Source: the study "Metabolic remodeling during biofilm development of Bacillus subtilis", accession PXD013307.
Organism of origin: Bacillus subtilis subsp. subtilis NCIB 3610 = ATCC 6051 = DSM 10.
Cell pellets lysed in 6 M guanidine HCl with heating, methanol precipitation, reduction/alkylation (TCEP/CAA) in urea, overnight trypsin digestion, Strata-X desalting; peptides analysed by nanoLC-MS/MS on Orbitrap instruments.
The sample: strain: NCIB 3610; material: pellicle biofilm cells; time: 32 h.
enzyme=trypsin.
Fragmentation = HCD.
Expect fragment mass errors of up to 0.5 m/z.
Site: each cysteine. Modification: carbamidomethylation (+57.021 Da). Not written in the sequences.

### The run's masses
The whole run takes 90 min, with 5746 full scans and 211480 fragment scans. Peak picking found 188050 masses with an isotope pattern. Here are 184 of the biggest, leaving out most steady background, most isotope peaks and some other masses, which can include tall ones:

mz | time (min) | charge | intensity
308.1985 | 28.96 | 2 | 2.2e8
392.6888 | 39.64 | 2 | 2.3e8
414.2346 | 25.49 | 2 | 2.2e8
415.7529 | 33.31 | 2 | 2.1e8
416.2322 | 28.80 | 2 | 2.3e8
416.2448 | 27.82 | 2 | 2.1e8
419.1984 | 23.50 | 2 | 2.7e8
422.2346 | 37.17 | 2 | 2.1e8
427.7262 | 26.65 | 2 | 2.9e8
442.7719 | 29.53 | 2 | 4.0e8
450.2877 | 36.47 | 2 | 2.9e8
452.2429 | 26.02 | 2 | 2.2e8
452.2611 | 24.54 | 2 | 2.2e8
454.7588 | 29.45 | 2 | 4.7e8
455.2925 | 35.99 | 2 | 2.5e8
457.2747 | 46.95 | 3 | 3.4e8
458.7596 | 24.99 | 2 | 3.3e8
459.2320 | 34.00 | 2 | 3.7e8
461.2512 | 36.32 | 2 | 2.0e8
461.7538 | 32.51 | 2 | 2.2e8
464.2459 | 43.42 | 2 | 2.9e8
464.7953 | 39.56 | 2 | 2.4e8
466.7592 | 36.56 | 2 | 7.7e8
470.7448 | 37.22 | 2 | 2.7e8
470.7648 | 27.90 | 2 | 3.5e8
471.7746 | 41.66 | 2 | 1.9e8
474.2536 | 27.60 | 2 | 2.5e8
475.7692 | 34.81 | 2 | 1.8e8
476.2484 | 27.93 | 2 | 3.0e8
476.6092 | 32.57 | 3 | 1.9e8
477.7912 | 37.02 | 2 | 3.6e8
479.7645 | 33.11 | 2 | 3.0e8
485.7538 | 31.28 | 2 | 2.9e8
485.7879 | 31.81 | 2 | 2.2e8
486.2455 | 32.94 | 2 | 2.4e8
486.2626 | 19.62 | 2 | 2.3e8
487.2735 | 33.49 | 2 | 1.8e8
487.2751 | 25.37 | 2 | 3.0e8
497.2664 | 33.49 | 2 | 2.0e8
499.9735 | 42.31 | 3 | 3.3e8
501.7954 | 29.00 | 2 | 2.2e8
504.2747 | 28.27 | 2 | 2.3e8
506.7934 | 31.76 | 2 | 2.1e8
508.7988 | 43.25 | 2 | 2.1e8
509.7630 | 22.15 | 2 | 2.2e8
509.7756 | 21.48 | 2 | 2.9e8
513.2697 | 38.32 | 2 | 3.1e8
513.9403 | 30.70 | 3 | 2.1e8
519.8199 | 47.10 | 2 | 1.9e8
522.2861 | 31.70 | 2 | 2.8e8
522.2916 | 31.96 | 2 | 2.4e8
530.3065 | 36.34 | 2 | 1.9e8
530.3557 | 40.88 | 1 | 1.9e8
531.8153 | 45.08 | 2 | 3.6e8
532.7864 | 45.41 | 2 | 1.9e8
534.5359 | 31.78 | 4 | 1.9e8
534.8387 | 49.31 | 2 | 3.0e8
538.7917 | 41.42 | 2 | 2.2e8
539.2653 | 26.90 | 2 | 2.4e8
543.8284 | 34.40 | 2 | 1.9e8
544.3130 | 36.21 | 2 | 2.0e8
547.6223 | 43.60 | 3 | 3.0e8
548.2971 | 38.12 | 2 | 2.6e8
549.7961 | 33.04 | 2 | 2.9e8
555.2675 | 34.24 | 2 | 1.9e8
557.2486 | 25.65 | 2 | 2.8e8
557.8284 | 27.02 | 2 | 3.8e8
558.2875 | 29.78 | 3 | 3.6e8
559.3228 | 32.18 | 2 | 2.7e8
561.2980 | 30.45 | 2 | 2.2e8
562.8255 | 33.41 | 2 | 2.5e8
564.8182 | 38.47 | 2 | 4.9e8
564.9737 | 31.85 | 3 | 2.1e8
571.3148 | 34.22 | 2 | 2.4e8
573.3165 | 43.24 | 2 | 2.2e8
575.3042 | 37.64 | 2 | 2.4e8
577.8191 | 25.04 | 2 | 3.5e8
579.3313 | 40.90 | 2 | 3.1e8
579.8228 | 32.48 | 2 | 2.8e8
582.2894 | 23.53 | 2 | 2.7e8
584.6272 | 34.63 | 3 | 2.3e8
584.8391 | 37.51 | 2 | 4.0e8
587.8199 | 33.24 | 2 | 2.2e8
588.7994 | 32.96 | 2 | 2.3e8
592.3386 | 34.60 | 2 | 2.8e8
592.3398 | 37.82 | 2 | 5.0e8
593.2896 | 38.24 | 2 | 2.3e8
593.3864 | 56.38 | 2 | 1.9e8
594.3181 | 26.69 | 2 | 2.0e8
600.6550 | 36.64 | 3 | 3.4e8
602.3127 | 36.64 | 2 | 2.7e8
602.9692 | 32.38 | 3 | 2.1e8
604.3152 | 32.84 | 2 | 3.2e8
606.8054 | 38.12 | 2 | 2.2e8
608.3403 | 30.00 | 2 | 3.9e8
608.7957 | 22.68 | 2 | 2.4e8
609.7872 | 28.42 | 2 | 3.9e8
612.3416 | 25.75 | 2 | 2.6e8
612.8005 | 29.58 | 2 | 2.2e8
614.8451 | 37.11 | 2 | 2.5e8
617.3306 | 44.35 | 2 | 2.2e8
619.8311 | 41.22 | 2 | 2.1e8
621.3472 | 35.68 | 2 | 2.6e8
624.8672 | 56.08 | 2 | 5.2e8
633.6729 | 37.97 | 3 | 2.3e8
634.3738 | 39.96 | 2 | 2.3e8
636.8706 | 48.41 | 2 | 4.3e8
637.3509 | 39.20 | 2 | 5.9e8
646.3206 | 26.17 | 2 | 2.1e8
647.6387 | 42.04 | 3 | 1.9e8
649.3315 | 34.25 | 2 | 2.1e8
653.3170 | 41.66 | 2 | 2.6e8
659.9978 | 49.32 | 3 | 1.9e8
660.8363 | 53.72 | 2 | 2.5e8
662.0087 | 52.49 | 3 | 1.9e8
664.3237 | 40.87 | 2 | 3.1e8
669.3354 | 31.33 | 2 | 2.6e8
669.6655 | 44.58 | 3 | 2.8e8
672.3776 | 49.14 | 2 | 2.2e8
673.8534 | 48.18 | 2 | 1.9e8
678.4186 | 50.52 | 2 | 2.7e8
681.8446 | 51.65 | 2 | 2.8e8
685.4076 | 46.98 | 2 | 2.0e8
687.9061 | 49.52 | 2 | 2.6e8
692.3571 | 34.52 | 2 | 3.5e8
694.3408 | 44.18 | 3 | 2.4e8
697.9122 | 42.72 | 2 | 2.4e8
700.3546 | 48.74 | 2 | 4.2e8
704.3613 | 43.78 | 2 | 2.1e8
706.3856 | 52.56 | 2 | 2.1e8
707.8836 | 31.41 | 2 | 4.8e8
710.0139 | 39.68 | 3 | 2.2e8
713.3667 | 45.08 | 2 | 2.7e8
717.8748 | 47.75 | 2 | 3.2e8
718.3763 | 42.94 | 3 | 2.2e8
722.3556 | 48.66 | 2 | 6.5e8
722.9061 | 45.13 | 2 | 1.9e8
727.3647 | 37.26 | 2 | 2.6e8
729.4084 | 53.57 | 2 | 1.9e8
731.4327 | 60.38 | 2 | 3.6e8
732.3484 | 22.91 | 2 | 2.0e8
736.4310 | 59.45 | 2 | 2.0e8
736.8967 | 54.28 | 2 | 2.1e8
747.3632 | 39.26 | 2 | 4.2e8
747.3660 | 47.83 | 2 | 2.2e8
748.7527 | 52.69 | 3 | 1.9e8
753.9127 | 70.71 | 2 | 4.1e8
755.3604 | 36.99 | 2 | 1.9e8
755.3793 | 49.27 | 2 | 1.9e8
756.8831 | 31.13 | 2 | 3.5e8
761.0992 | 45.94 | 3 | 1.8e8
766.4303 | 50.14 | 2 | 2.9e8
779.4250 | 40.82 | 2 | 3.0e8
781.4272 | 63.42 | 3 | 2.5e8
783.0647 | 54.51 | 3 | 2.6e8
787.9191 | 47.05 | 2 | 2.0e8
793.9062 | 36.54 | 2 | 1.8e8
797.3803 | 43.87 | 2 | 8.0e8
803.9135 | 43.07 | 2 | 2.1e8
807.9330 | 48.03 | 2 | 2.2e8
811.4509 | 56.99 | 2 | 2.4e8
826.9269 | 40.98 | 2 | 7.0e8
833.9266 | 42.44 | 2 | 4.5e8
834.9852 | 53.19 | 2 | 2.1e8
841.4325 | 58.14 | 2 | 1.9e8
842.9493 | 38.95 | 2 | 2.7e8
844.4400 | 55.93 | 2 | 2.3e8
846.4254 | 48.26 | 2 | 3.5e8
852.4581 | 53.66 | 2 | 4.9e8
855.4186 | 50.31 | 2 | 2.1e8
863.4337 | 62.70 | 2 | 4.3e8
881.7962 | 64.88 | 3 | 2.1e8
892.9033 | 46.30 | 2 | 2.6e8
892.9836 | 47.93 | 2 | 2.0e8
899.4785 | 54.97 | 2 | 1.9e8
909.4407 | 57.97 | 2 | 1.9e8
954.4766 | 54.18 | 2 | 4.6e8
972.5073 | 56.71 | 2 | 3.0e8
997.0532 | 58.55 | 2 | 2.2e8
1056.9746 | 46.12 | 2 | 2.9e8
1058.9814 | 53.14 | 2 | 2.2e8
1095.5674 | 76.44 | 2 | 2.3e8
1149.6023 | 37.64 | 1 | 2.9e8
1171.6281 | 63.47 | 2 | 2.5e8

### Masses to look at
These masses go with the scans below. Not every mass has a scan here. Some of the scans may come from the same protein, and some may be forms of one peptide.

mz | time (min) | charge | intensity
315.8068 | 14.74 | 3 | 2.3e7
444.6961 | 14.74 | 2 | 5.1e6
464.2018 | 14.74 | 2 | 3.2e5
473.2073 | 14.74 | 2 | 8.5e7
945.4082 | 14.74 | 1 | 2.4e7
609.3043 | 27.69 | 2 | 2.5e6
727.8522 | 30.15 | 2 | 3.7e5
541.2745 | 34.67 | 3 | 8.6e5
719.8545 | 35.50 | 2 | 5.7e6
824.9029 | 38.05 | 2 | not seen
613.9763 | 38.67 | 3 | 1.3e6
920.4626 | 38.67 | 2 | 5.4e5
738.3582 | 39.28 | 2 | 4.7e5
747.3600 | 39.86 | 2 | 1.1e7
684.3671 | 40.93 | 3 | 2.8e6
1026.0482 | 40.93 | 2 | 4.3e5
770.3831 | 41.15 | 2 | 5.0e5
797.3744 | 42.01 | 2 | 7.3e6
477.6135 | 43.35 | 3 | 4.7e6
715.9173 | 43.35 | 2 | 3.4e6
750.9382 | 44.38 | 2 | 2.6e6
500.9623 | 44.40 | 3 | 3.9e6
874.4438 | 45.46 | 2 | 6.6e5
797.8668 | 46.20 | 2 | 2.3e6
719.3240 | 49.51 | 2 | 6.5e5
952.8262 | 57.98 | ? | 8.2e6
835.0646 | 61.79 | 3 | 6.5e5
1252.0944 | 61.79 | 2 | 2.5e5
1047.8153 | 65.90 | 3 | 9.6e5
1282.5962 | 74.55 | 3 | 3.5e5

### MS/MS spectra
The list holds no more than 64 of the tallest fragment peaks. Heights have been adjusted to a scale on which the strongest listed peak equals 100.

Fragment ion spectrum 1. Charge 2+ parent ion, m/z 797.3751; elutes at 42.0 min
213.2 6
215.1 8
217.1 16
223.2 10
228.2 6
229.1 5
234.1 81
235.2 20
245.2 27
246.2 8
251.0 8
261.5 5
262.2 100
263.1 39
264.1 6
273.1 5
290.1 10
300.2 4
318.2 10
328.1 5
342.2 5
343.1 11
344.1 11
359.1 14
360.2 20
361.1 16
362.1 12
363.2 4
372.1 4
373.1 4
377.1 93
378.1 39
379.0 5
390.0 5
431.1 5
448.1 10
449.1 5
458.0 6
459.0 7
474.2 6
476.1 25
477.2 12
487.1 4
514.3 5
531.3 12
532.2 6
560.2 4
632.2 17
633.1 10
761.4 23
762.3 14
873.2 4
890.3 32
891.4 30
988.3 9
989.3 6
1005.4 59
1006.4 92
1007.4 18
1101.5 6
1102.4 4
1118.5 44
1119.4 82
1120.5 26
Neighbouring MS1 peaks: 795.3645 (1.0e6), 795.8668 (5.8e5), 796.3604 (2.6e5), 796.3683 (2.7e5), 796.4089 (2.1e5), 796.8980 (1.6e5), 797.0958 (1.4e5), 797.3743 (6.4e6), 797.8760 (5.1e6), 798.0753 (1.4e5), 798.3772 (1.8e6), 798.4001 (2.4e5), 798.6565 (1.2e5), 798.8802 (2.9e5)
Candidate: NFDVLDEETGLADR
Probability correct: 99%
Could also be: n/a
From: Alkyl hydroperoxide reductase C (ahpC, P80239)
Annotation:
ion	m/z
y2+	290.1
y3+	361.1
y4+	474.2
y5+	531.3
y6+	632.2
y7+	761.4
y8+	890.3
y9+	1005.4
y10+	1118.5
b2+	262.2
b3+	377.1
b4+	476.1
y2-NH3+	273.1
y3-H2O+	343.1
y5-NH3+	514.3
y9-NH3+	988.3
y10-NH3+	1101.5
b2-NH3+	245.2
b3-H2O+	359.1
b3-NH3+	360.2
b4-H2O+	458.0
b4-NH3+	459.0
a2+	234.1
a4+	448.1
y5+ iso1	532.2
y7+ iso1	762.3
y9-NH3+ iso1	989.3

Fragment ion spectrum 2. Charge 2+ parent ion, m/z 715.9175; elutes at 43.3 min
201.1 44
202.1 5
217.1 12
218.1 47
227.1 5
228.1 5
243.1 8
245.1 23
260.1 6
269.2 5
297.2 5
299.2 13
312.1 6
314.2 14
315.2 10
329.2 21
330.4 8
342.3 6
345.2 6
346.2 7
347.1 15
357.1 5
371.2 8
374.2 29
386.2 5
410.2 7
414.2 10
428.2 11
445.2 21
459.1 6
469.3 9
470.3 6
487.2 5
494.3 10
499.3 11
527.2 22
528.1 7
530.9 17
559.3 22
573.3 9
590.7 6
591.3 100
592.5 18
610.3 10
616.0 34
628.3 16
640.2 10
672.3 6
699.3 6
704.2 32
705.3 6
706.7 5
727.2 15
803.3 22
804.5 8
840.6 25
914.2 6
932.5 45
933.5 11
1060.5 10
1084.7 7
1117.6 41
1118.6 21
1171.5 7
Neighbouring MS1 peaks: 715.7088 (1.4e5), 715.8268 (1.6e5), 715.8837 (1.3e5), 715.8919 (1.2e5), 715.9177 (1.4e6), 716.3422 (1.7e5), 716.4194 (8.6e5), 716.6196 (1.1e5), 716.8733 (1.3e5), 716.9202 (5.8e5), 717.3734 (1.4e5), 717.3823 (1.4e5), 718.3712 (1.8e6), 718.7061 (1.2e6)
Candidate: SLIGKEVLPFEAK
Probability correct: 99%
Could also be: n/a
From: Alkyl hydroperoxide reductase C (ahpC, P80239)
Annotation:
ion	m/z
y2+	218.1
y3+	347.1
y4+	494.3
y5+	591.3
y6+	704.2
y7+	803.3
y8+	932.5
y9+	1060.5
y9++	530.9
y10+	1117.6
y10++	559.3
y11++	616.0
y12++	672.3
b2+	201.1
b3+	314.2
b4+	371.2
b5+	499.3
b6+	628.3
b8+	840.6
b9++	469.3
b10+	1084.7
y3-H2O+	329.2
y5-H2O+	573.3
b3-NH3+	297.2
b6-H2O+	610.3
y6+ iso1	705.3
y7+ iso1	804.5
y8+ iso1	933.5
y10+ iso1	1118.6

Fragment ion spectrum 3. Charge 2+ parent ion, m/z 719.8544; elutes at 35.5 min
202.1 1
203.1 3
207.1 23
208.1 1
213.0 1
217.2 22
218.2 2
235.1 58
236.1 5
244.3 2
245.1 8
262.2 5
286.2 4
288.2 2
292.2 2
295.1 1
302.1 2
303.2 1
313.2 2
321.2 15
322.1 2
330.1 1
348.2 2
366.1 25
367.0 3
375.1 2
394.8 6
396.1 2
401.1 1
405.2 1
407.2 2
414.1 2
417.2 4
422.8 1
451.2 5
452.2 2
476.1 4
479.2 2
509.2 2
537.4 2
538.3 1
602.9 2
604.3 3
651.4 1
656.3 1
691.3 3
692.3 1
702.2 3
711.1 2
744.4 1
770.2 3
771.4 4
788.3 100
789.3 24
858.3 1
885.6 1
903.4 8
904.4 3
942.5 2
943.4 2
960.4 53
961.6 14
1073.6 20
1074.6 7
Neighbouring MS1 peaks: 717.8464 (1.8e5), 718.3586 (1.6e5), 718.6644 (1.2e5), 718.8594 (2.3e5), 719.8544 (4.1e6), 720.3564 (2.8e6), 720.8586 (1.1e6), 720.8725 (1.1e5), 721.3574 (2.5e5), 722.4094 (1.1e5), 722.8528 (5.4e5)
Candidate: YAMIGDPSQTISR
Probability correct: 99%
Could also be: n/a
From: Alkyl hydroperoxide reductase C (ahpC, P80239)
Annotation:
ion	m/z
y2+	262.2
y3+	375.1
y4+	476.1
y5+	604.3
y6+	691.3
y7+	788.3
y7++	394.8
y8+	903.4
y9+	960.4
y10+	1073.6
y10++	537.4
b2+	235.1
b3+	366.1
b4+	479.2
y2-NH3+	245.1
y7-NH3+	771.4
b2-H2O+	217.2
a2+	207.1
a4+	451.2
b3+ iso1	367.0
y6+ iso1	692.3
y7+ iso1	789.3
y8+ iso1	904.4
y9+ iso1	961.6
y10+ iso1	1074.6

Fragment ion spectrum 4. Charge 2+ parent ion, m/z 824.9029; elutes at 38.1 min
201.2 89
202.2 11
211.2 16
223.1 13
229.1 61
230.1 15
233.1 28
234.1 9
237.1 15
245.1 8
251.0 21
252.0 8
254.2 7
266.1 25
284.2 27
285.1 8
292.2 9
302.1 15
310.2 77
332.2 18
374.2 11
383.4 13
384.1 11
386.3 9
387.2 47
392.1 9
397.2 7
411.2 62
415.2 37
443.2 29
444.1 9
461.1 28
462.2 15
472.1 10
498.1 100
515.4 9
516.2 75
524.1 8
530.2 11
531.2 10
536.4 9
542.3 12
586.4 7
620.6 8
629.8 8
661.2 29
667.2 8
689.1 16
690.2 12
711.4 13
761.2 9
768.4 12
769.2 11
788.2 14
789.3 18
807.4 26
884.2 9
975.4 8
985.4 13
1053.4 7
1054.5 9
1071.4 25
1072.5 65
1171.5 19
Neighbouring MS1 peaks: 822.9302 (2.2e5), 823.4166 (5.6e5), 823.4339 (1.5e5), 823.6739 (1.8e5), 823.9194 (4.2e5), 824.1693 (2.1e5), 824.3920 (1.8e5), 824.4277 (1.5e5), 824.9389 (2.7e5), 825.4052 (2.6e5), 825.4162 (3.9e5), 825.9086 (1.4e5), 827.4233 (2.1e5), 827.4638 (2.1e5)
Candidate: EVYSVSTDTHFVHK
Probability correct: 99%
Could also be: n/a
From: Alkyl hydroperoxide reductase C (ahpC, P80239)
Annotation:
ion	m/z
y2+	284.2
y3+	383.4
y4+	530.2
y5+	667.2
y6+	768.4
y9+	1071.4
y9++	536.4
y11++	629.8
b2+	229.1
b3+	392.1
y2-H2O+	266.1
y9-H2O+	1053.4
y9-NH3+	1054.5
b2-H2O+	211.2
b3-H2O+	374.2
b4-H2O+	461.1
a2+	201.2

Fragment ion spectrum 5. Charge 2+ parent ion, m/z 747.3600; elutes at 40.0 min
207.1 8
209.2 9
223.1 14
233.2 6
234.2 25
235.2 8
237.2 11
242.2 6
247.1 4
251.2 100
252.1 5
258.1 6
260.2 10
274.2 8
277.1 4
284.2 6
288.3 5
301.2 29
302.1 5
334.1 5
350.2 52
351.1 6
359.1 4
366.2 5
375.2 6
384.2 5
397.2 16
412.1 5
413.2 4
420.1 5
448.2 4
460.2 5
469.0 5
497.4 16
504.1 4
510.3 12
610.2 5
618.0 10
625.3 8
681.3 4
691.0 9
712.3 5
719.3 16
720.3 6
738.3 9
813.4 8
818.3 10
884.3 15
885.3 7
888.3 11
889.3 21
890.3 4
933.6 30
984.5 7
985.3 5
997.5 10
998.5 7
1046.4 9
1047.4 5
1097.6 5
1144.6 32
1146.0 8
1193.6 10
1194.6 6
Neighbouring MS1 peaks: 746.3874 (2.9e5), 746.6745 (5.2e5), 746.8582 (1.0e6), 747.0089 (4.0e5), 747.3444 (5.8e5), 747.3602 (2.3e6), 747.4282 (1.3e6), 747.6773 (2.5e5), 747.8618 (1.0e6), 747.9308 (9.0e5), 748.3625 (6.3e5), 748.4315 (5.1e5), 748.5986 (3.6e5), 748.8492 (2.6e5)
Candidate: NGEFIDVTNEDLK
Probability correct: 99%
Could also be: n/a
From: Alkyl hydroperoxide reductase C (ahpC, P80239)
Annotation:
ion	m/z
y2+	260.2
y3+	375.2
y4+	504.1
y5+	618.0
y6+	719.3
y7+	818.3
y8+	933.6
y9+	1046.4
y10+	1193.6
b3+	301.2
b4+	448.2
y2-H2O+	242.2
b3-NH3+	284.2
a4+	420.1
p-H2O++	738.3
y6+ iso1	720.3
y9+ iso1	1047.4
y10+ iso1	1194.6

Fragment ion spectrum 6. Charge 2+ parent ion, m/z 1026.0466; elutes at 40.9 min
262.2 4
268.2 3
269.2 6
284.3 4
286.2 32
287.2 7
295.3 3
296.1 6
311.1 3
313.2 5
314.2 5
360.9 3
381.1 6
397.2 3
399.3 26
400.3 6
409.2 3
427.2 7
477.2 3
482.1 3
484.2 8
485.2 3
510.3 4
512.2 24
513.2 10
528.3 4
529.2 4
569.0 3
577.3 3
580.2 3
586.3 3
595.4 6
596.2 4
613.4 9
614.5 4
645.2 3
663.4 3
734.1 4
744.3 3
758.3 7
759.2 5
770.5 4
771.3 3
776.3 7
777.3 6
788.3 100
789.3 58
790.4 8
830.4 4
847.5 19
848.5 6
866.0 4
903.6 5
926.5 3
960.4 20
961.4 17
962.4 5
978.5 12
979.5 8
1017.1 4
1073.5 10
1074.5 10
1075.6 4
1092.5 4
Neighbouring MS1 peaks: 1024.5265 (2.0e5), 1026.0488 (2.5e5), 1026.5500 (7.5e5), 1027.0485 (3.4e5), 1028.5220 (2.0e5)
Relative to scan 3, the neutral mass is about 612.38 Da heavier. Recurring here: that scan's y2+, y7+, y9+ and y10+. Moved by the same mass: scan 3's b2+ to 847.5 (b7+ here), b3+ to 978.5 (b8+ here).
Candidate: ISK(+70.04)ITYAMIGDPSQTISR
Probability correct: 90%
Could also be: n/a
From: Alkyl hydroperoxide reductase C (ahpC, P80239)
Annotation:
ion	m/z
y2+	262.2
y7+	788.3
y9+	960.4
y10+	1073.5
b3+	399.3
b4+	512.2
b5+	613.4
b6+	776.3
b7+	847.5
b8+	978.5
y5-H2O+	586.3
b5-H2O+	595.4
b7-NH3+	830.4
a4+	484.2
b3+ iso1	400.3
b4+ iso1	513.2
b5+ iso1	614.5
y7+ iso1	789.3
b7+ iso1	848.5
b8+ iso1	979.5

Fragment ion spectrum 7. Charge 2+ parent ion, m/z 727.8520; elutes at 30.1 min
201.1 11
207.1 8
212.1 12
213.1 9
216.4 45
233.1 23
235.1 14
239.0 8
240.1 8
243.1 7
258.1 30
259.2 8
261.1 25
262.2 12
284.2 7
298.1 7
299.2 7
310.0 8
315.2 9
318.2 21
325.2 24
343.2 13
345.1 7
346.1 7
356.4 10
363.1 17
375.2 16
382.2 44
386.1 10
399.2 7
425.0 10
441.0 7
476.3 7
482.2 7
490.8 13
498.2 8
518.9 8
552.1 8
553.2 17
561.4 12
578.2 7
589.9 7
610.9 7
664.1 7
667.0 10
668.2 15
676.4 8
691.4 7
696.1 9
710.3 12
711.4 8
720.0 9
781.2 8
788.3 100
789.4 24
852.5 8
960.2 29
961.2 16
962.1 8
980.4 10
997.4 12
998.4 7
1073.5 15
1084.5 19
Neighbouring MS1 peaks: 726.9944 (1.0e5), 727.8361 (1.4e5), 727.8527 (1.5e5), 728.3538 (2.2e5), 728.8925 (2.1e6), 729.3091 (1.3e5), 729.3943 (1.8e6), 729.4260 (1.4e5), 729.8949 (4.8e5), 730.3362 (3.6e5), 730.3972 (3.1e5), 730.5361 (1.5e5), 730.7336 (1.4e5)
Compared with scan 3, the neutral mass is about 16.00 Da heavier. Recurring here: that scan's b2+, y3+, y4+, y6+, y7+, y9+ and y10+. Shifted by that mass: that scan's b3+ to 382.2.
Candidate: YAM(+15.99)IGDPSQTISR
Probability correct: 99%
Could also be: n/a
From: Alkyl hydroperoxide reductase C (ahpC, P80239)
Annotation:
ion	m/z
y3+	375.2
y4+	476.3
y6+	691.4
y7+	788.3
y9+	960.2
y10+	1073.5
y11++	610.9
b2+	235.1
b3+	382.2
b5+	552.1
a2+	207.1
y7+ iso1	789.4
y9+ iso1	961.2

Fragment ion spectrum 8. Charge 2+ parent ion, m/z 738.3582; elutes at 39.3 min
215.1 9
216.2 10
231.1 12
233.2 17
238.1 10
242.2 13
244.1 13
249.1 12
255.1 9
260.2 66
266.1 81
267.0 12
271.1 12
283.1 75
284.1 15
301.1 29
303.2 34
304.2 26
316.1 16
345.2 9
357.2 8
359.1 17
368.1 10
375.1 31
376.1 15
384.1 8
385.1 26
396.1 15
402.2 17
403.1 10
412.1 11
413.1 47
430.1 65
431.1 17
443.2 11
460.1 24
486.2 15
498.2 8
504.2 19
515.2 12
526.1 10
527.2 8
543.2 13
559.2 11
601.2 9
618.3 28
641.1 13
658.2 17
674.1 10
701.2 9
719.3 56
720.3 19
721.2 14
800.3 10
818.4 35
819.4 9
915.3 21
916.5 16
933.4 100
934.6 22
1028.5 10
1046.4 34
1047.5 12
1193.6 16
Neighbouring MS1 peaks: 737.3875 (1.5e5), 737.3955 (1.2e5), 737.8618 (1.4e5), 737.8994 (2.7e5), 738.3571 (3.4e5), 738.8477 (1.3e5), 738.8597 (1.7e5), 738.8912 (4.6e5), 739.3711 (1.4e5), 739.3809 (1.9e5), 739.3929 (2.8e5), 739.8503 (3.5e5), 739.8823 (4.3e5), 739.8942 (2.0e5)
Relative to scan 5, this peptide measures about 18.00 Da lighter. Shared peaks include scan 5's y3+, y4+, y5+, y6+, y7+, y8+, y9+ and y10+. Shifted by that mass: scan 5's b3+ to 283.1, b4+ to 430.1.
Candidate: NGE(-18.01)FIDVTNEDLK
Probability correct: 85%
Could also be: none of these [15%]
From: Alkyl hydroperoxide reductase C (ahpC, P80239)
Annotation:
ion	m/z
y2+	260.2
y3+	375.1
y4+	504.2
y5+	618.3
y6+	719.3
y7+	818.4
y8+	933.4
y9+	1046.4
y10+	1193.6
b3+	283.1
b4+	430.1
b5+	543.2
b6+	658.2
y2-H2O+	242.2
y3-H2O+	357.2
y4-H2O+	486.2
y6-H2O+	701.2
b3-NH3+	266.1
b4-H2O+	412.1
b4-NH3+	413.1
b5-NH3+	526.1
b6-NH3+	641.1
a3+	255.1
a4+	402.2
a5+	515.2
b4+ iso1	431.1
y6+ iso1	720.3
y7+ iso1	819.4
y8+ iso1	934.6
y9+ iso1	1047.5

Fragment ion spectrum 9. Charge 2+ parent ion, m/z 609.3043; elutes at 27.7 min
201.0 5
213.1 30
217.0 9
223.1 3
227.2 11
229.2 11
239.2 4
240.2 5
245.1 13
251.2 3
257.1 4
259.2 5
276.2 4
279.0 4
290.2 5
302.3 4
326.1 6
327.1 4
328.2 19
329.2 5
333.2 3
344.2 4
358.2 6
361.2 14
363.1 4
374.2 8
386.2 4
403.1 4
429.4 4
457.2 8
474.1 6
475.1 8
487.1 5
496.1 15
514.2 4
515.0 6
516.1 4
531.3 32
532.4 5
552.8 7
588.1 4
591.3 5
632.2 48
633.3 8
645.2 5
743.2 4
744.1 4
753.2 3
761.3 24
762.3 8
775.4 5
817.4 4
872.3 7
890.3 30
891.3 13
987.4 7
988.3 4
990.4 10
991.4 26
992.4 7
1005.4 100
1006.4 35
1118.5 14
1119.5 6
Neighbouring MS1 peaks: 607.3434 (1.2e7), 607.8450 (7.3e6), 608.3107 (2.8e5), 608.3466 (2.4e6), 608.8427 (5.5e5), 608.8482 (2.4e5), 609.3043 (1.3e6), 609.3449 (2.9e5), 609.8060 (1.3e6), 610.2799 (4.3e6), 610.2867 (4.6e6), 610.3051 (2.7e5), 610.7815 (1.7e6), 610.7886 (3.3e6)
Against scan 1, the neutral mass is about 376.14 Da lighter. Shared peaks include scan 1's y3+, y4+, y5+, y6+, y7+, y8+, y9+ and y10+.
Candidate: VLDEETGLADR
Probability correct: 99%
Could also be: n/a
From: Alkyl hydroperoxide reductase C (ahpC, P80239)
Annotation:
ion	m/z
y2+	290.2
y3+	361.2
y4+	474.1
y5+	531.3
y6+	632.2
y7+	761.3
y8+	890.3
y9+	1005.4
y10+	1118.5
b2+	213.1
b3+	328.2
b4+	457.2
y3-NH3+	344.2
y5-NH3+	514.2
y8-H2O+	872.3
y9-H2O+	987.4
y5+ iso1	532.4
y6+ iso1	633.3
y7+ iso1	762.3
y8+ iso1	891.3
y9+ iso1	1006.4
y10+ iso1	1119.5

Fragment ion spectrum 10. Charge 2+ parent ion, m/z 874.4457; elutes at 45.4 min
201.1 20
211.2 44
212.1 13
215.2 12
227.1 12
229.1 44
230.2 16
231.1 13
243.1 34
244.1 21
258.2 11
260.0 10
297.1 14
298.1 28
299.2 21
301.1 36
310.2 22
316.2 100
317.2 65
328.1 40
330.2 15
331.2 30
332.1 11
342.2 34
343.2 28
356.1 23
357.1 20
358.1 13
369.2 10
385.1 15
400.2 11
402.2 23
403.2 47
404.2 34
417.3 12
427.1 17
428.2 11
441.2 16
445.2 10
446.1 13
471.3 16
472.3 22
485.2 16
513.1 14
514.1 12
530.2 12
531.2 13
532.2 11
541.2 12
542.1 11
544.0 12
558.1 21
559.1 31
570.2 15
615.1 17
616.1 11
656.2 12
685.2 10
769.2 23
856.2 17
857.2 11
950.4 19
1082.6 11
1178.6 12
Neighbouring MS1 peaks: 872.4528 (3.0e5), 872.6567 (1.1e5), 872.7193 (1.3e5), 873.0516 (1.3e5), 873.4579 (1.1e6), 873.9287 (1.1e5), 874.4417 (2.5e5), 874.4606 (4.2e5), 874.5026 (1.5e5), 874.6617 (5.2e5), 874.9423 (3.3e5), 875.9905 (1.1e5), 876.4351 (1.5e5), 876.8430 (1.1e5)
Candidate: PTELEDLQEQYAALK
Probability correct: 99%
Could also be: n/a
From: Alkyl hydroperoxide reductase C (ahpC, P80239)
Annotation:
ion	m/z
y2+	260.0
y3+	331.2
y4+	402.2
y8+	950.4
y10+	1178.6
b3+	328.1
b4+	441.2
b5+	570.2
b6+	685.2
y2-NH3+	243.1
y4-NH3+	385.1
b3-H2O+	310.2

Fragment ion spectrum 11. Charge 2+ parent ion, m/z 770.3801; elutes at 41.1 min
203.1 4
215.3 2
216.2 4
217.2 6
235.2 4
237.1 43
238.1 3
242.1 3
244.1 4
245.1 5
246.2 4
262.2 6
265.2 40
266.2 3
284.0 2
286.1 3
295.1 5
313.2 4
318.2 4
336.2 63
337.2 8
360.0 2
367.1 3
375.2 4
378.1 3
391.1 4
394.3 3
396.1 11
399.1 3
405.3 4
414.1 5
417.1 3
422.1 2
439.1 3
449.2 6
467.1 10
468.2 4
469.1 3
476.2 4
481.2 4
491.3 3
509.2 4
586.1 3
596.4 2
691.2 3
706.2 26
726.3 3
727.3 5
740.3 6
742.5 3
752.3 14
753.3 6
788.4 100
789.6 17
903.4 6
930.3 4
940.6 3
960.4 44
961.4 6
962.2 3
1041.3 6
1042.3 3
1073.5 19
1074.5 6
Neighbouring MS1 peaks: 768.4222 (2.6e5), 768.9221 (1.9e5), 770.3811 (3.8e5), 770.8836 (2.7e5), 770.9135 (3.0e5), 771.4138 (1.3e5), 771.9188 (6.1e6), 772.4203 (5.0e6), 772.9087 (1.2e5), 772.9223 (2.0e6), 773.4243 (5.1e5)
Against scan 3, this peptide measures about 101.05 Da heavier. Shared peaks include that scan's y2+, y3+, y4+, y7+, y8+, y9+ and y10+. Moved by the same mass: scan 3's b2+ to 336.2 (b3+ here), b3+ to 467.1 (b4+ here).
Candidate: TYAMIGDPSQTISR
Probability correct: 99%
Could also be: n/a
From: Alkyl hydroperoxide reductase C (ahpC, P80239)
Annotation:
ion	m/z
y2+	262.2
y3+	375.2
y4+	476.2
y7+	788.4
y8+	903.4
y9+	960.4
y10+	1073.5
b2+	265.2
b3+	336.2
b4+	467.1
b7+	752.3
y2-H2O+	244.1
y2-NH3+	245.1
b3-H2O+	318.2
b4-H2O+	449.2
a2+	237.1
a4+	439.1
b4+ iso1	468.2
b7+ iso1	753.3
y7+ iso1	789.6
y9+ iso1	961.4
y10+ iso1	1074.5

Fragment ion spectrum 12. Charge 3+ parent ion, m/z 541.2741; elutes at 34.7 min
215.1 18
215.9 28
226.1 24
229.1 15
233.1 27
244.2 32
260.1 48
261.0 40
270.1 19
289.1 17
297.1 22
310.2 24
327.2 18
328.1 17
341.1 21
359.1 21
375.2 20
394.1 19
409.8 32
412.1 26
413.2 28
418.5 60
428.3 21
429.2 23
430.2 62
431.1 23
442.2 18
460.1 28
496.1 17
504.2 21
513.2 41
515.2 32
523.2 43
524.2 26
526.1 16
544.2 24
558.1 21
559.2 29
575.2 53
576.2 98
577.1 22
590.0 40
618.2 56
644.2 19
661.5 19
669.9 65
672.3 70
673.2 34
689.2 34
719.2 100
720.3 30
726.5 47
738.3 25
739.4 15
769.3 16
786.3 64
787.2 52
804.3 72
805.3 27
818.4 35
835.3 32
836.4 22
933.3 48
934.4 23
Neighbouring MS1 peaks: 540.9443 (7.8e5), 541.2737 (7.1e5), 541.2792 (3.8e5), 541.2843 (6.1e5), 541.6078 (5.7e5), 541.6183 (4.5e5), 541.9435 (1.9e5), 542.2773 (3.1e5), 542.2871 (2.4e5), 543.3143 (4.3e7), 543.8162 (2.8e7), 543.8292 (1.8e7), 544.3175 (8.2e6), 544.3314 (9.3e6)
Relative to scan 5, this peptide measures about 128.10 Da heavier. The peaks in common include that scan's y2+, y3+, y4+, y5+, y6+, y7+ and y8+. Shifted by that mass: that scan's b3+ to 429.2 (b4+ here), b4+ to 576.2 (b5+ here).
Candidate: KNGEFIDVTNEDLK
Probability correct: 99%
Could also be: n/a
From: Alkyl hydroperoxide reductase C (ahpC, P80239)
Annotation:
ion	m/z
y2+	260.1
y3+	375.2
y4+	504.2
y5+	618.2
y6+	719.2
y7+	818.4
y7++	409.8
y8+	933.3
b4+	429.2
b5+	576.2
b6+	689.2
b7+	804.3
b5-H2O+	558.1
b5-NH3+	559.2
b6-NH3+	672.3
a2+ or b4++	215.1
b13++ or y13-H2O++	738.3
b5+ iso1	577.1
b6-NH3+ iso1	673.2
y6+ iso1	720.3
b7+ iso1	805.3
y8+ iso1	934.4

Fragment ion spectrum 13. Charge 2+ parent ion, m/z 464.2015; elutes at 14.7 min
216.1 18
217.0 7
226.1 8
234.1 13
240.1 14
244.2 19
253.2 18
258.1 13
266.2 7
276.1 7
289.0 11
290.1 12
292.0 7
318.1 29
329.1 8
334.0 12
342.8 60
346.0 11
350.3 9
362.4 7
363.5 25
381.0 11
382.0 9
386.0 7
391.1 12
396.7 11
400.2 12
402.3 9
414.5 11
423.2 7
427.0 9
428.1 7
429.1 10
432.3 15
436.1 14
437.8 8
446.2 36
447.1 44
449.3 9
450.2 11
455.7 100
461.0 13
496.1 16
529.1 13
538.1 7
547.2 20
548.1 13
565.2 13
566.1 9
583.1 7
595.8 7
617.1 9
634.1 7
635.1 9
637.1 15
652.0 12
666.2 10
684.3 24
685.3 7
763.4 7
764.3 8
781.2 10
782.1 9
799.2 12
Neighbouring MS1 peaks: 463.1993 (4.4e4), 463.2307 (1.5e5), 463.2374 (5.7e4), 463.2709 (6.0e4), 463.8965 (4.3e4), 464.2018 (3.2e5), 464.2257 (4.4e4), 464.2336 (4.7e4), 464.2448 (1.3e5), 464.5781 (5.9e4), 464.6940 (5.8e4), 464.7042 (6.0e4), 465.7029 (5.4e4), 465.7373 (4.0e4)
Candidate: no peptide assigned

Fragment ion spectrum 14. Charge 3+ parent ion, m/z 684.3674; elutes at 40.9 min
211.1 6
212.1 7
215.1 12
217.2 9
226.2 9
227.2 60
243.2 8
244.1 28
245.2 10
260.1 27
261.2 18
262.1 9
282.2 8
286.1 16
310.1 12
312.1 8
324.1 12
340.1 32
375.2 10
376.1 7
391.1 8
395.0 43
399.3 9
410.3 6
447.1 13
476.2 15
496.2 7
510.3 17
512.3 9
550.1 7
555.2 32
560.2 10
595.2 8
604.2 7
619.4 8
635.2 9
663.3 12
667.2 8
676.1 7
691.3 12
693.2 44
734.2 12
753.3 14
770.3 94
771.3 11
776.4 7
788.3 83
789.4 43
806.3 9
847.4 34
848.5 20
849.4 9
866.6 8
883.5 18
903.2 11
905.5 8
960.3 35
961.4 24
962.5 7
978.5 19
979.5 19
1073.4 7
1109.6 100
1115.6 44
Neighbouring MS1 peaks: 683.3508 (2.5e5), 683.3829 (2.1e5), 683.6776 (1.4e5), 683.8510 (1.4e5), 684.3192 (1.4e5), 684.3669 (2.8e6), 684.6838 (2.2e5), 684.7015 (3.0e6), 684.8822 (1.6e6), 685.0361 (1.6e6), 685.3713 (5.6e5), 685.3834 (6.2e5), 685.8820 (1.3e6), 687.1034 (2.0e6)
The same neutral mass as scan 6, at another charge and at about the same time. The peaks in common include that scan's b4+, b6+, b7+, b8+, y2+, y7+, y9+ and y10+.
Candidate: ISK(+70.04)ITYAMIGDPSQTISR
Probability correct: 85%
Could also be: none of these [15%]
From: Alkyl hydroperoxide reductase C (ahpC, P80239)
Annotation:
ion	m/z
y2+	262.1
y3+	375.2
y4+	476.2
y5+	604.2
y6+	691.3
y7+	788.3
y9+	960.3
y10+	1073.4
y14++	770.3
b3+	399.3
b4+	512.3
b6+	776.4
b7+	847.4
b8+	978.5
y2-H2O+	244.1
b5-H2O+	595.2
y7+ iso1	789.4
b7+ iso1	848.5

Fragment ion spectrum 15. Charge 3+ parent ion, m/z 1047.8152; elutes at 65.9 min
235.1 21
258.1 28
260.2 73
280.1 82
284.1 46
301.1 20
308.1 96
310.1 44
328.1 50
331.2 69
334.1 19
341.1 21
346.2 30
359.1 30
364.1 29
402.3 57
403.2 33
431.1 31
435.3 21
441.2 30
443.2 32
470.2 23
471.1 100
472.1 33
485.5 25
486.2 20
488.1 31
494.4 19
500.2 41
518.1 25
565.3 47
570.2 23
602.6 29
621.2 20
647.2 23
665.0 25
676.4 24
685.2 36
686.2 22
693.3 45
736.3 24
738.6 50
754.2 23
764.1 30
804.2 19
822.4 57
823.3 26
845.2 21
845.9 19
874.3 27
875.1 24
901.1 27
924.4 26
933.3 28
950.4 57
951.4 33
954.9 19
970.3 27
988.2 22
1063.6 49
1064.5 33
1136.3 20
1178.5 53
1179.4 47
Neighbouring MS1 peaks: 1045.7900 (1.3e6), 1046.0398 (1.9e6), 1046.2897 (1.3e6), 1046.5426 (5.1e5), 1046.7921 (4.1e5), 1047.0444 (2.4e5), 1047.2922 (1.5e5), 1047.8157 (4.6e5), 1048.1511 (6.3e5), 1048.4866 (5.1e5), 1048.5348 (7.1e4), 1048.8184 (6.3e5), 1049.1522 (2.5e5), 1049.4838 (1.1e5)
Relative to scan 10, this peptide measures about 1393.55 Da heavier. Recurring here: scan 10's y2+, y3+, y4+, y8+ and y10+.
Candidate: CFYPADFSFVCPTELEDLQEQYAALK
Probability correct: 99%
Could also be: n/a
From: Alkyl hydroperoxide reductase C (ahpC, P80239)
Annotation:
ion	m/z
y2+	260.2
y3+	331.2
y4+	402.3
y5+	565.3
y6+	693.3
y7+	822.4
y8+	950.4
y9+	1063.6
y10+	1178.5
y15++	874.3
y16++	954.9
b2+	308.1
b3+	471.1
b6+	754.2
b8+	988.2
y6-NH3+	676.4
b5-H2O+	621.2
b6-H2O+	736.3
b8-H2O+	970.3
a2+	280.1
a3+	443.2
b3+ iso1	472.1
y7+ iso1	823.3
y8+ iso1	951.4
y9+ iso1	1064.5
y10+ iso1	1179.4

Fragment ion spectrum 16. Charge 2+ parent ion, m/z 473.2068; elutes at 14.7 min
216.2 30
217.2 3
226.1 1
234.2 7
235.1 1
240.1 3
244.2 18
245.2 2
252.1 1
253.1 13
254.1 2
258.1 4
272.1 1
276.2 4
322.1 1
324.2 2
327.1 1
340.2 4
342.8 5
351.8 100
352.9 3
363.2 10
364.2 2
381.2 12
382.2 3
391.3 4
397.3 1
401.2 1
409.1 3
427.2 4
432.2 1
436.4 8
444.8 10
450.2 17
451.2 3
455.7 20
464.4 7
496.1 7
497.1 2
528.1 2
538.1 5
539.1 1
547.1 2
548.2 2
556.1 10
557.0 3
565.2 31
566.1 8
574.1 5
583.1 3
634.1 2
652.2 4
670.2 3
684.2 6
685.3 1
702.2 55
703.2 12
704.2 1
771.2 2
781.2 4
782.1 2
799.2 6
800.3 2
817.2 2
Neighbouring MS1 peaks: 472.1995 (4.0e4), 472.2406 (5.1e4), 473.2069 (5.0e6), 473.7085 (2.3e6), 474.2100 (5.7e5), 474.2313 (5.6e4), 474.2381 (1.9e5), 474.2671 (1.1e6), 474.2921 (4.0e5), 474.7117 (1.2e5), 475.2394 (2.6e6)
Candidate: GWHDSSEK
Probability correct: 99%
Could also be: n/a
From: Alkyl hydroperoxide reductase C (ahpC, P80239)
Annotation:
ion	m/z
y2+	276.2
y3+	363.2
y4+	450.2
y5+	565.2
y6+	702.2
y6++	351.8
y7++	444.8
b2+	244.2
b3+	381.2
b4+	496.1
b5+	583.1
b6+	670.2
b7+	799.2
y2-H2O+	258.1
y5-H2O+	547.1
y6-H2O+	684.2
b6-H2O+	652.2
b7-H2O+	781.2
a2+	216.2
a7+	771.2
y3+ iso1	364.2
b3+ iso1	382.2
y4+ iso1	451.2
b4+ iso1	497.1
y5+ iso1	566.1
y6+ iso1	703.2
b7-H2O+ iso1	782.1
b7+ iso1	800.3

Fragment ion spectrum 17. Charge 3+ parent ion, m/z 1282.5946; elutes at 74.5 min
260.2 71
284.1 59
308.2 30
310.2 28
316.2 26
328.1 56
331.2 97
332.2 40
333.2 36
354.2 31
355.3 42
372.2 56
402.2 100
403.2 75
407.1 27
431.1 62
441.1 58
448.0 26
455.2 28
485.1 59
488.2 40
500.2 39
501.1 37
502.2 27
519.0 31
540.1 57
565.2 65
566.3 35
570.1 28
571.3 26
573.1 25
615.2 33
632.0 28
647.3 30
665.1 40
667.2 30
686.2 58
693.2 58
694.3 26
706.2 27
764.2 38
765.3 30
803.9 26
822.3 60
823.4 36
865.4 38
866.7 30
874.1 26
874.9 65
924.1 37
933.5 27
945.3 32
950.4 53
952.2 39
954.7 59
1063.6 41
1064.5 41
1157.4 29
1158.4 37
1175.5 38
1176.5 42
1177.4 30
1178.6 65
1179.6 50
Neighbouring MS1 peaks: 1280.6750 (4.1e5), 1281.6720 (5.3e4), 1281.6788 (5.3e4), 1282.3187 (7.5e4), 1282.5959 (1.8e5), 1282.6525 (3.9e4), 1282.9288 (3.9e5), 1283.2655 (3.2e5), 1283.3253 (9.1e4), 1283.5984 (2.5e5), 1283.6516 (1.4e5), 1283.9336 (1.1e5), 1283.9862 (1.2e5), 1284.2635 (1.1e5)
Relative to scan 15, this peptide measures about 704.34 Da heavier. Recurring here: scan 15's y3+, y4+, y5+, y7+, y8+, y9+, y10+ and y16++. Moved by the same mass: scan 15's b3+ to 1175.5 (b9+ here).
Candidate: GQWSVFCFYPADFSFVCPTELEDLQEQYAALK
Probability correct: 90%
Could also be: n/a
From: Alkyl hydroperoxide reductase C (ahpC, P80239)
Annotation:
ion	m/z
y2+	260.2
y3+	331.2
y4+	402.2
y5+	565.2
y7+	822.3
y8+	950.4
y9+	1063.6
y10+	1178.6
y16++	954.7
b3+	372.2
b9+	1175.5
y8-NH3+	933.5
b3-H2O+	354.2
b4-H2O+	441.1
b9-H2O+	1157.4
y7+ iso1	823.4
y10+ iso1	1179.6

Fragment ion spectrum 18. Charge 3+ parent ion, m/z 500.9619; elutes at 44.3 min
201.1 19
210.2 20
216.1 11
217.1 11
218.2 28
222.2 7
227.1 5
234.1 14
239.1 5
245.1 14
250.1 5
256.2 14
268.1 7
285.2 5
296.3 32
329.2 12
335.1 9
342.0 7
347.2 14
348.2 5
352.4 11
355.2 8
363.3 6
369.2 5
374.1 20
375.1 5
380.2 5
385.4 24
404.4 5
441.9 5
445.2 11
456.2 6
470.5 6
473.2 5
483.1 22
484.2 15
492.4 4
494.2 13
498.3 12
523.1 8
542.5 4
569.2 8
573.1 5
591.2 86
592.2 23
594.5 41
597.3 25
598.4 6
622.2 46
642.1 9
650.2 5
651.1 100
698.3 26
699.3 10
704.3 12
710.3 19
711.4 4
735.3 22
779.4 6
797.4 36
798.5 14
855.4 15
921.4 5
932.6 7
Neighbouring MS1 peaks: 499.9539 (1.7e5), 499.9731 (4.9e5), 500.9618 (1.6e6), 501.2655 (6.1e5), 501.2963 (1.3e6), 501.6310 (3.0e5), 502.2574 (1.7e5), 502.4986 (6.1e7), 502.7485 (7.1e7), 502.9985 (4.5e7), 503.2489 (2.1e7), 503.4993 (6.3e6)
Compared with scan 2, the neutral mass is about 70.04 Da heavier. Recurring here: that scan's b2+, y2+, y3+, y4+, y5+, y6+ and y8+. Moved by the same mass, divided by the ion's charge: that scan's b5+ to 569.2, b6+ to 698.3, y10++ to 594.5, y11++ to 651.1.
Candidate: SLIGK(+70.04)EVLPFEAK
Probability correct: 85%
Could also be: none of these [15%]
From: Alkyl hydroperoxide reductase C (ahpC, P80239)
Annotation:
ion	m/z
y2+	218.2
y3+	347.2
y4+	494.2
y5+	591.2
y5++	296.3
y6+	704.3
y8+	932.6
y10++	594.5
y11++	651.1
b2+	201.1
b5+	569.2
b5++	285.2
b6+	698.3
b7+	797.4
y3-H2O+	329.2
b7-H2O+	779.4
y5+ iso1	592.2
b6+ iso1	699.3
b7+ iso1	798.5

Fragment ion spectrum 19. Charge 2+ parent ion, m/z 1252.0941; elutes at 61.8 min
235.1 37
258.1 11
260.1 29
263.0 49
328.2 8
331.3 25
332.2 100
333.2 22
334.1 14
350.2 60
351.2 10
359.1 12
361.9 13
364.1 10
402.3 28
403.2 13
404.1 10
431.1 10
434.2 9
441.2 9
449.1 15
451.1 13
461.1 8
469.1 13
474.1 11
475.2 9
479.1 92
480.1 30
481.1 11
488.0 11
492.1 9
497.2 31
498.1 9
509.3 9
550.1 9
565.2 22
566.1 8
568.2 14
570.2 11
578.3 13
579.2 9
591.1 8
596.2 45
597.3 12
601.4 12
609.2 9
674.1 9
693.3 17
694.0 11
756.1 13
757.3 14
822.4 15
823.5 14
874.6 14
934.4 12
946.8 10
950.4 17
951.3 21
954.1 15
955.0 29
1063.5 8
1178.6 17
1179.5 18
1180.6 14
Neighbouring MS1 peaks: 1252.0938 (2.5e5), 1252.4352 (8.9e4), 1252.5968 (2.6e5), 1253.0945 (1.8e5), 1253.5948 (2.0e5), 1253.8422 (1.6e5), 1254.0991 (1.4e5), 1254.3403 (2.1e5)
Relative to scan 15, this peptide measures about 638.25 Da lighter. The peaks in common include scan 15's y4+, y5+, y6+, y7+, y8+, y9+, y10+ and y15++. Shifted by that mass: scan 15's b8+ to 350.2 (b3+ here).
Candidate: DFSFVCPTELEDLQEQYAALK
Probability correct: 99%
Could also be: n/a
From: Alkyl hydroperoxide reductase C (ahpC, P80239)
Annotation:
ion	m/z
y2+	260.1
y3+	331.3
y4+	402.3
y5+	565.2
y6+	693.3
y7+	822.4
y8+	950.4
y9+	1063.5
y10+	1178.6
y15++	874.6
b2+	263.0
b3+	350.2
b4+	497.2
b5+	596.2
b6+	756.1
b3-H2O+	332.2
b4-H2O+	479.1
b5-H2O+	578.3
a2+	235.1
a4+	469.1
a5+	568.2
b3+ iso1	351.2
b4-H2O+ iso1	480.1
b4+ iso1	498.1
y5+ iso1	566.1
b5+ iso1	597.3

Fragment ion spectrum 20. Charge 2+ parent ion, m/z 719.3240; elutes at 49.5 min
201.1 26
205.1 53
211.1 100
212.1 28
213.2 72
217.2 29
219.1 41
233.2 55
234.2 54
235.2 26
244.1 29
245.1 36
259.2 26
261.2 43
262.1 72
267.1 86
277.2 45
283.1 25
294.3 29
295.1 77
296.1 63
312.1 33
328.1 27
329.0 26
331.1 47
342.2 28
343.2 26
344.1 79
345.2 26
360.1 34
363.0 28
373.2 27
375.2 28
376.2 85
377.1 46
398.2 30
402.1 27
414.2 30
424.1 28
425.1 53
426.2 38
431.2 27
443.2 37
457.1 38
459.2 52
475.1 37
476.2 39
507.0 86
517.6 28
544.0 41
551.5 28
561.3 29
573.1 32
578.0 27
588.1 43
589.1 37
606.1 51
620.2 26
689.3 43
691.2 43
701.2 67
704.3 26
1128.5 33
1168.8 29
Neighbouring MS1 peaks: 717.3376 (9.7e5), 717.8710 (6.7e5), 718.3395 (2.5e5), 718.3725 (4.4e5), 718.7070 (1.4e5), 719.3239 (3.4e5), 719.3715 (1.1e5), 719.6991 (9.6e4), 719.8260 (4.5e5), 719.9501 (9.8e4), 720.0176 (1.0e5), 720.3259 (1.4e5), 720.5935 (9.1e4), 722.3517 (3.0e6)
Candidate: NFDVLDEETGLAD
Probability correct: 45%
Could also be: none of these [55%]
From: Alkyl hydroperoxide reductase C (ahpC, P80239), if the peptide is right
Annotation:
ion	m/z
y2+	205.1
y4+	375.2
b2+	262.1
b6+	704.3
b2-H2O+	244.1
b2-NH3+	245.1
b3-NH3+	360.1
a5+	561.3
y5+ or b4+	476.2

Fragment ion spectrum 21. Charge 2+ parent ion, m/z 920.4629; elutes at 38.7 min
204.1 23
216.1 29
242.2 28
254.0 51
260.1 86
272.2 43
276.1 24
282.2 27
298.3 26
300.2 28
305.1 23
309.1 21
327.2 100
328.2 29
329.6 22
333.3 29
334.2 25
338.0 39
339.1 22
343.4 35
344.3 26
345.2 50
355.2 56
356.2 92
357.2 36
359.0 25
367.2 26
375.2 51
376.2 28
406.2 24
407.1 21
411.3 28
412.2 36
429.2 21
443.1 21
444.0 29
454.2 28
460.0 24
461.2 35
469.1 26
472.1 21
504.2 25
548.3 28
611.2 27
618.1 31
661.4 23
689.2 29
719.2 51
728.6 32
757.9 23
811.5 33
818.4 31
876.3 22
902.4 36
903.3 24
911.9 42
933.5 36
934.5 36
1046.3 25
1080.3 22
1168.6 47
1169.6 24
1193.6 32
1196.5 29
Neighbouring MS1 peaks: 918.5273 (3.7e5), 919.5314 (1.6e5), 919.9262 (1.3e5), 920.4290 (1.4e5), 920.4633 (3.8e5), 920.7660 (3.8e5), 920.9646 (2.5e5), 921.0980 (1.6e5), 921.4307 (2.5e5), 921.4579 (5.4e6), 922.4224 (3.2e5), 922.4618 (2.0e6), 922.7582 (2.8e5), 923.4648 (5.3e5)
Against scan 12, this peptide measures about 218.11 Da heavier. Shared peaks include scan 12's y2+, y3+, y4+, y5+, y6+, y7+ and y8+.
Candidate: AFKNGEFIDVTNEDLK
Probability correct: 99%
Could also be: n/a
From: Alkyl hydroperoxide reductase C (ahpC, P80239)
Annotation:
ion	m/z
y2+	260.1
y3+	375.2
y4+	504.2
y5+	618.1
y6+	719.2
y7+	818.4
y8+	933.5
y9+	1046.3
y10+	1193.6
y14++	811.5
b4+	461.2
y2-H2O+	242.2
b4-H2O+	443.1
b4-NH3+	444.0

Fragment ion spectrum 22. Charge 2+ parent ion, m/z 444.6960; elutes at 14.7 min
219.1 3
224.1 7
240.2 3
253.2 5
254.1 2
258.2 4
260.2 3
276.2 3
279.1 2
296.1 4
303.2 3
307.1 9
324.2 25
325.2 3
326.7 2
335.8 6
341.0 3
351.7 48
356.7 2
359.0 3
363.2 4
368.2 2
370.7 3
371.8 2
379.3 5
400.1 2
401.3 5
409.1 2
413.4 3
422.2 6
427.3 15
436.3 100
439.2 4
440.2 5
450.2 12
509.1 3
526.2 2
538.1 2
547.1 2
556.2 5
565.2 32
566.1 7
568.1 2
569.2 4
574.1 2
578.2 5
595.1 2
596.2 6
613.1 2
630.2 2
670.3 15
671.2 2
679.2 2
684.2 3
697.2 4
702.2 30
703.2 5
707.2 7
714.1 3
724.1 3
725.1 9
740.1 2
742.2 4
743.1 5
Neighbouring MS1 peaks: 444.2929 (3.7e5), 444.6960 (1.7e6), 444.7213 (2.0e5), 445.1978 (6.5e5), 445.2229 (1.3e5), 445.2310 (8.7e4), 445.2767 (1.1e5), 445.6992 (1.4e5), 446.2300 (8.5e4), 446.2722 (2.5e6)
Relative to scan 16, this peptide measures about 57.02 Da lighter. The two peak together, so the shorter may have broken off the longer in the ion source. Shared peaks include that scan's y2+, y3+, y4+, y5+, y6+ and y6++. Shifted by that mass: that scan's b3+ to 324.2 (b2+ here), b4+ to 439.2 (b3+ here), b5+ to 526.2 (b4+ here), b6+ to 613.1 (b5+ here), b7+ to 742.2 (b6+ here).
Candidate: WHDSSEK
Probability correct: 99%
Could also be: n/a
From: Alkyl hydroperoxide reductase C (ahpC, P80239)
Annotation:
ion	m/z
y2+	276.2
y3+	363.2
y4+	450.2
y5+	565.2
y6+	702.2
y6++	351.7
b2+	324.2
b3+	439.2
b4+	526.2
b5+	613.1
b6+	742.2
y6-H2O+	684.2
a2+	296.1
b5++ or b2-NH3+	307.1
y5+ iso1	566.1
y6+ iso1	703.2

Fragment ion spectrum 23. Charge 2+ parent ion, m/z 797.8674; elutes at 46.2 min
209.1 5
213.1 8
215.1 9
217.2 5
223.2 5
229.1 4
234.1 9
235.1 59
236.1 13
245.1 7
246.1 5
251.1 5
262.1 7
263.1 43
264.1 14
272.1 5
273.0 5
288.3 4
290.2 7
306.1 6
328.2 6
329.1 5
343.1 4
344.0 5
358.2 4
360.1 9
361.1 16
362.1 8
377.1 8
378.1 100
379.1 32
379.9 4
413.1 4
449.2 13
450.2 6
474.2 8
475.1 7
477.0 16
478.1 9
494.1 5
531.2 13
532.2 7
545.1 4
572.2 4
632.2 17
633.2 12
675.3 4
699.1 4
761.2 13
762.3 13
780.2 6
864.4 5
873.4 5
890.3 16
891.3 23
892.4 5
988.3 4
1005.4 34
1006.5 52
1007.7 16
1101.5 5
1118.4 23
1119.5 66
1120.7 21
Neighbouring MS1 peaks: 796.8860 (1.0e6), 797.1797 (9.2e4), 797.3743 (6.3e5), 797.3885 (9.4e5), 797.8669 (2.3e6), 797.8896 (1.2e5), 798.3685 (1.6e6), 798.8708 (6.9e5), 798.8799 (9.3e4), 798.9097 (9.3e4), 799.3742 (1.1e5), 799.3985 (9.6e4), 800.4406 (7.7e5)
Relative to scan 1, this peptide measures about 0.98 Da heavier. Recurring here: that scan's y3+, y4+, y5+, y6+, y7+, y8+, y9+ and y10+.
Candidate: N(+0.98)FDVLDEETGLADR
Probability correct: 90%
Could also be: n/a
From: Alkyl hydroperoxide reductase C (ahpC, P80239)
Annotation:
ion	m/z
y3+	361.1
y4+	474.2
y5+	531.2
y6+	632.2
y7+	761.2
y8+	890.3
y9+	1005.4
y10+	1118.4
b2+	263.1
b3+	378.1
b4+	477.0
y2-H2O+	272.1
y3-H2O+	343.1
y3-NH3+	344.0
y8-NH3+	873.4
y9-NH3+	988.3
y10-NH3+	1101.5
b2-H2O+	245.1
b3-H2O+	360.1
b5-H2O+	572.2
a2+	235.1
a4+	449.2
b3+ iso1	379.1

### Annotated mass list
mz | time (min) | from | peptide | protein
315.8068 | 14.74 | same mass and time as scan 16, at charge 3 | GWHDSSEK | ahpC
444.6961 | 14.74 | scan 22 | WHDSSEK | ahpC
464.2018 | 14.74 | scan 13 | unknown | -
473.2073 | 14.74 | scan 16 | GWHDSSEK | ahpC
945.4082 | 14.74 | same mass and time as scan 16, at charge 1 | GWHDSSEK | ahpC
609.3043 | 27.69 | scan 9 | VLDEETGLADR | ahpC
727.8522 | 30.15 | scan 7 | YAM(+15.99)IGDPSQTISR | ahpC
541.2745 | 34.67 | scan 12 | KNGEFIDVTNEDLK | ahpC
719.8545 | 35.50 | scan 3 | YAMIGDPSQTISR | ahpC
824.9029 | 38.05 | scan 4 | EVYSVSTDTHFVHK | ahpC
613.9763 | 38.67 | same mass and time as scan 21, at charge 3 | AFKNGEFIDVTNEDLK | ahpC
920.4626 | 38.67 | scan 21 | AFKNGEFIDVTNEDLK | ahpC
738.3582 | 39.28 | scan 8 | NGE(-18.01)FIDVTNEDLK | ahpC
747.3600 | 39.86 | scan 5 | NGEFIDVTNEDLK | ahpC
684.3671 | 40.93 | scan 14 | ISK(+70.04)ITYAMIGDPSQTISR | ahpC
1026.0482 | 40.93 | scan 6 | ISK(+70.04)ITYAMIGDPSQTISR | ahpC
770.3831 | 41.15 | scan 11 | TYAMIGDPSQTISR | ahpC
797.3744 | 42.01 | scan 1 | NFDVLDEETGLADR | ahpC
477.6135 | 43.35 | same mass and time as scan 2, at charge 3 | SLIGKEVLPFEAK | ahpC
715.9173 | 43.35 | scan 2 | SLIGKEVLPFEAK | ahpC
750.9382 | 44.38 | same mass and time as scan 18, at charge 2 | SLIGK(+70.04)EVLPFEAK | ahpC
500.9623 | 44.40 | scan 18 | SLIGK(+70.04)EVLPFEAK | ahpC
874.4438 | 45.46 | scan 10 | PTELEDLQEQYAALK | ahpC
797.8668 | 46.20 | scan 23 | N(+0.98)FDVLDEETGLADR | ahpC
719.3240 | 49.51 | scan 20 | NFDVLDEETGLAD (only a guess) | ahpC, if the peptide is right
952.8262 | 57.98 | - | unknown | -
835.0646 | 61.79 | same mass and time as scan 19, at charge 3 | DFSFVCPTELEDLQEQYAALK | ahpC
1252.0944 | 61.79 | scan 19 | DFSFVCPTELEDLQEQYAALK | ahpC
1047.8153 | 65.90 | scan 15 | CFYPADFSFVCPTELEDLQEQYAALK | ahpC
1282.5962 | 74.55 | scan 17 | GQWSVFCFYPADFSFVCPTELEDLQEQYAALK | ahpC

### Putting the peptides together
- Scans 1, 2, 3, 4, 5, 6, 7, 8, 9, 10, 11, 12, 14, 15, 16, 17, 18, 19, 21, 22 and 23: 16 peptides of Alkyl hydroperoxide reductase C (ahpC, P80239). These scans cover residues 2-62 and 67-120 of its 187 residues. Scan 20 may belong here too.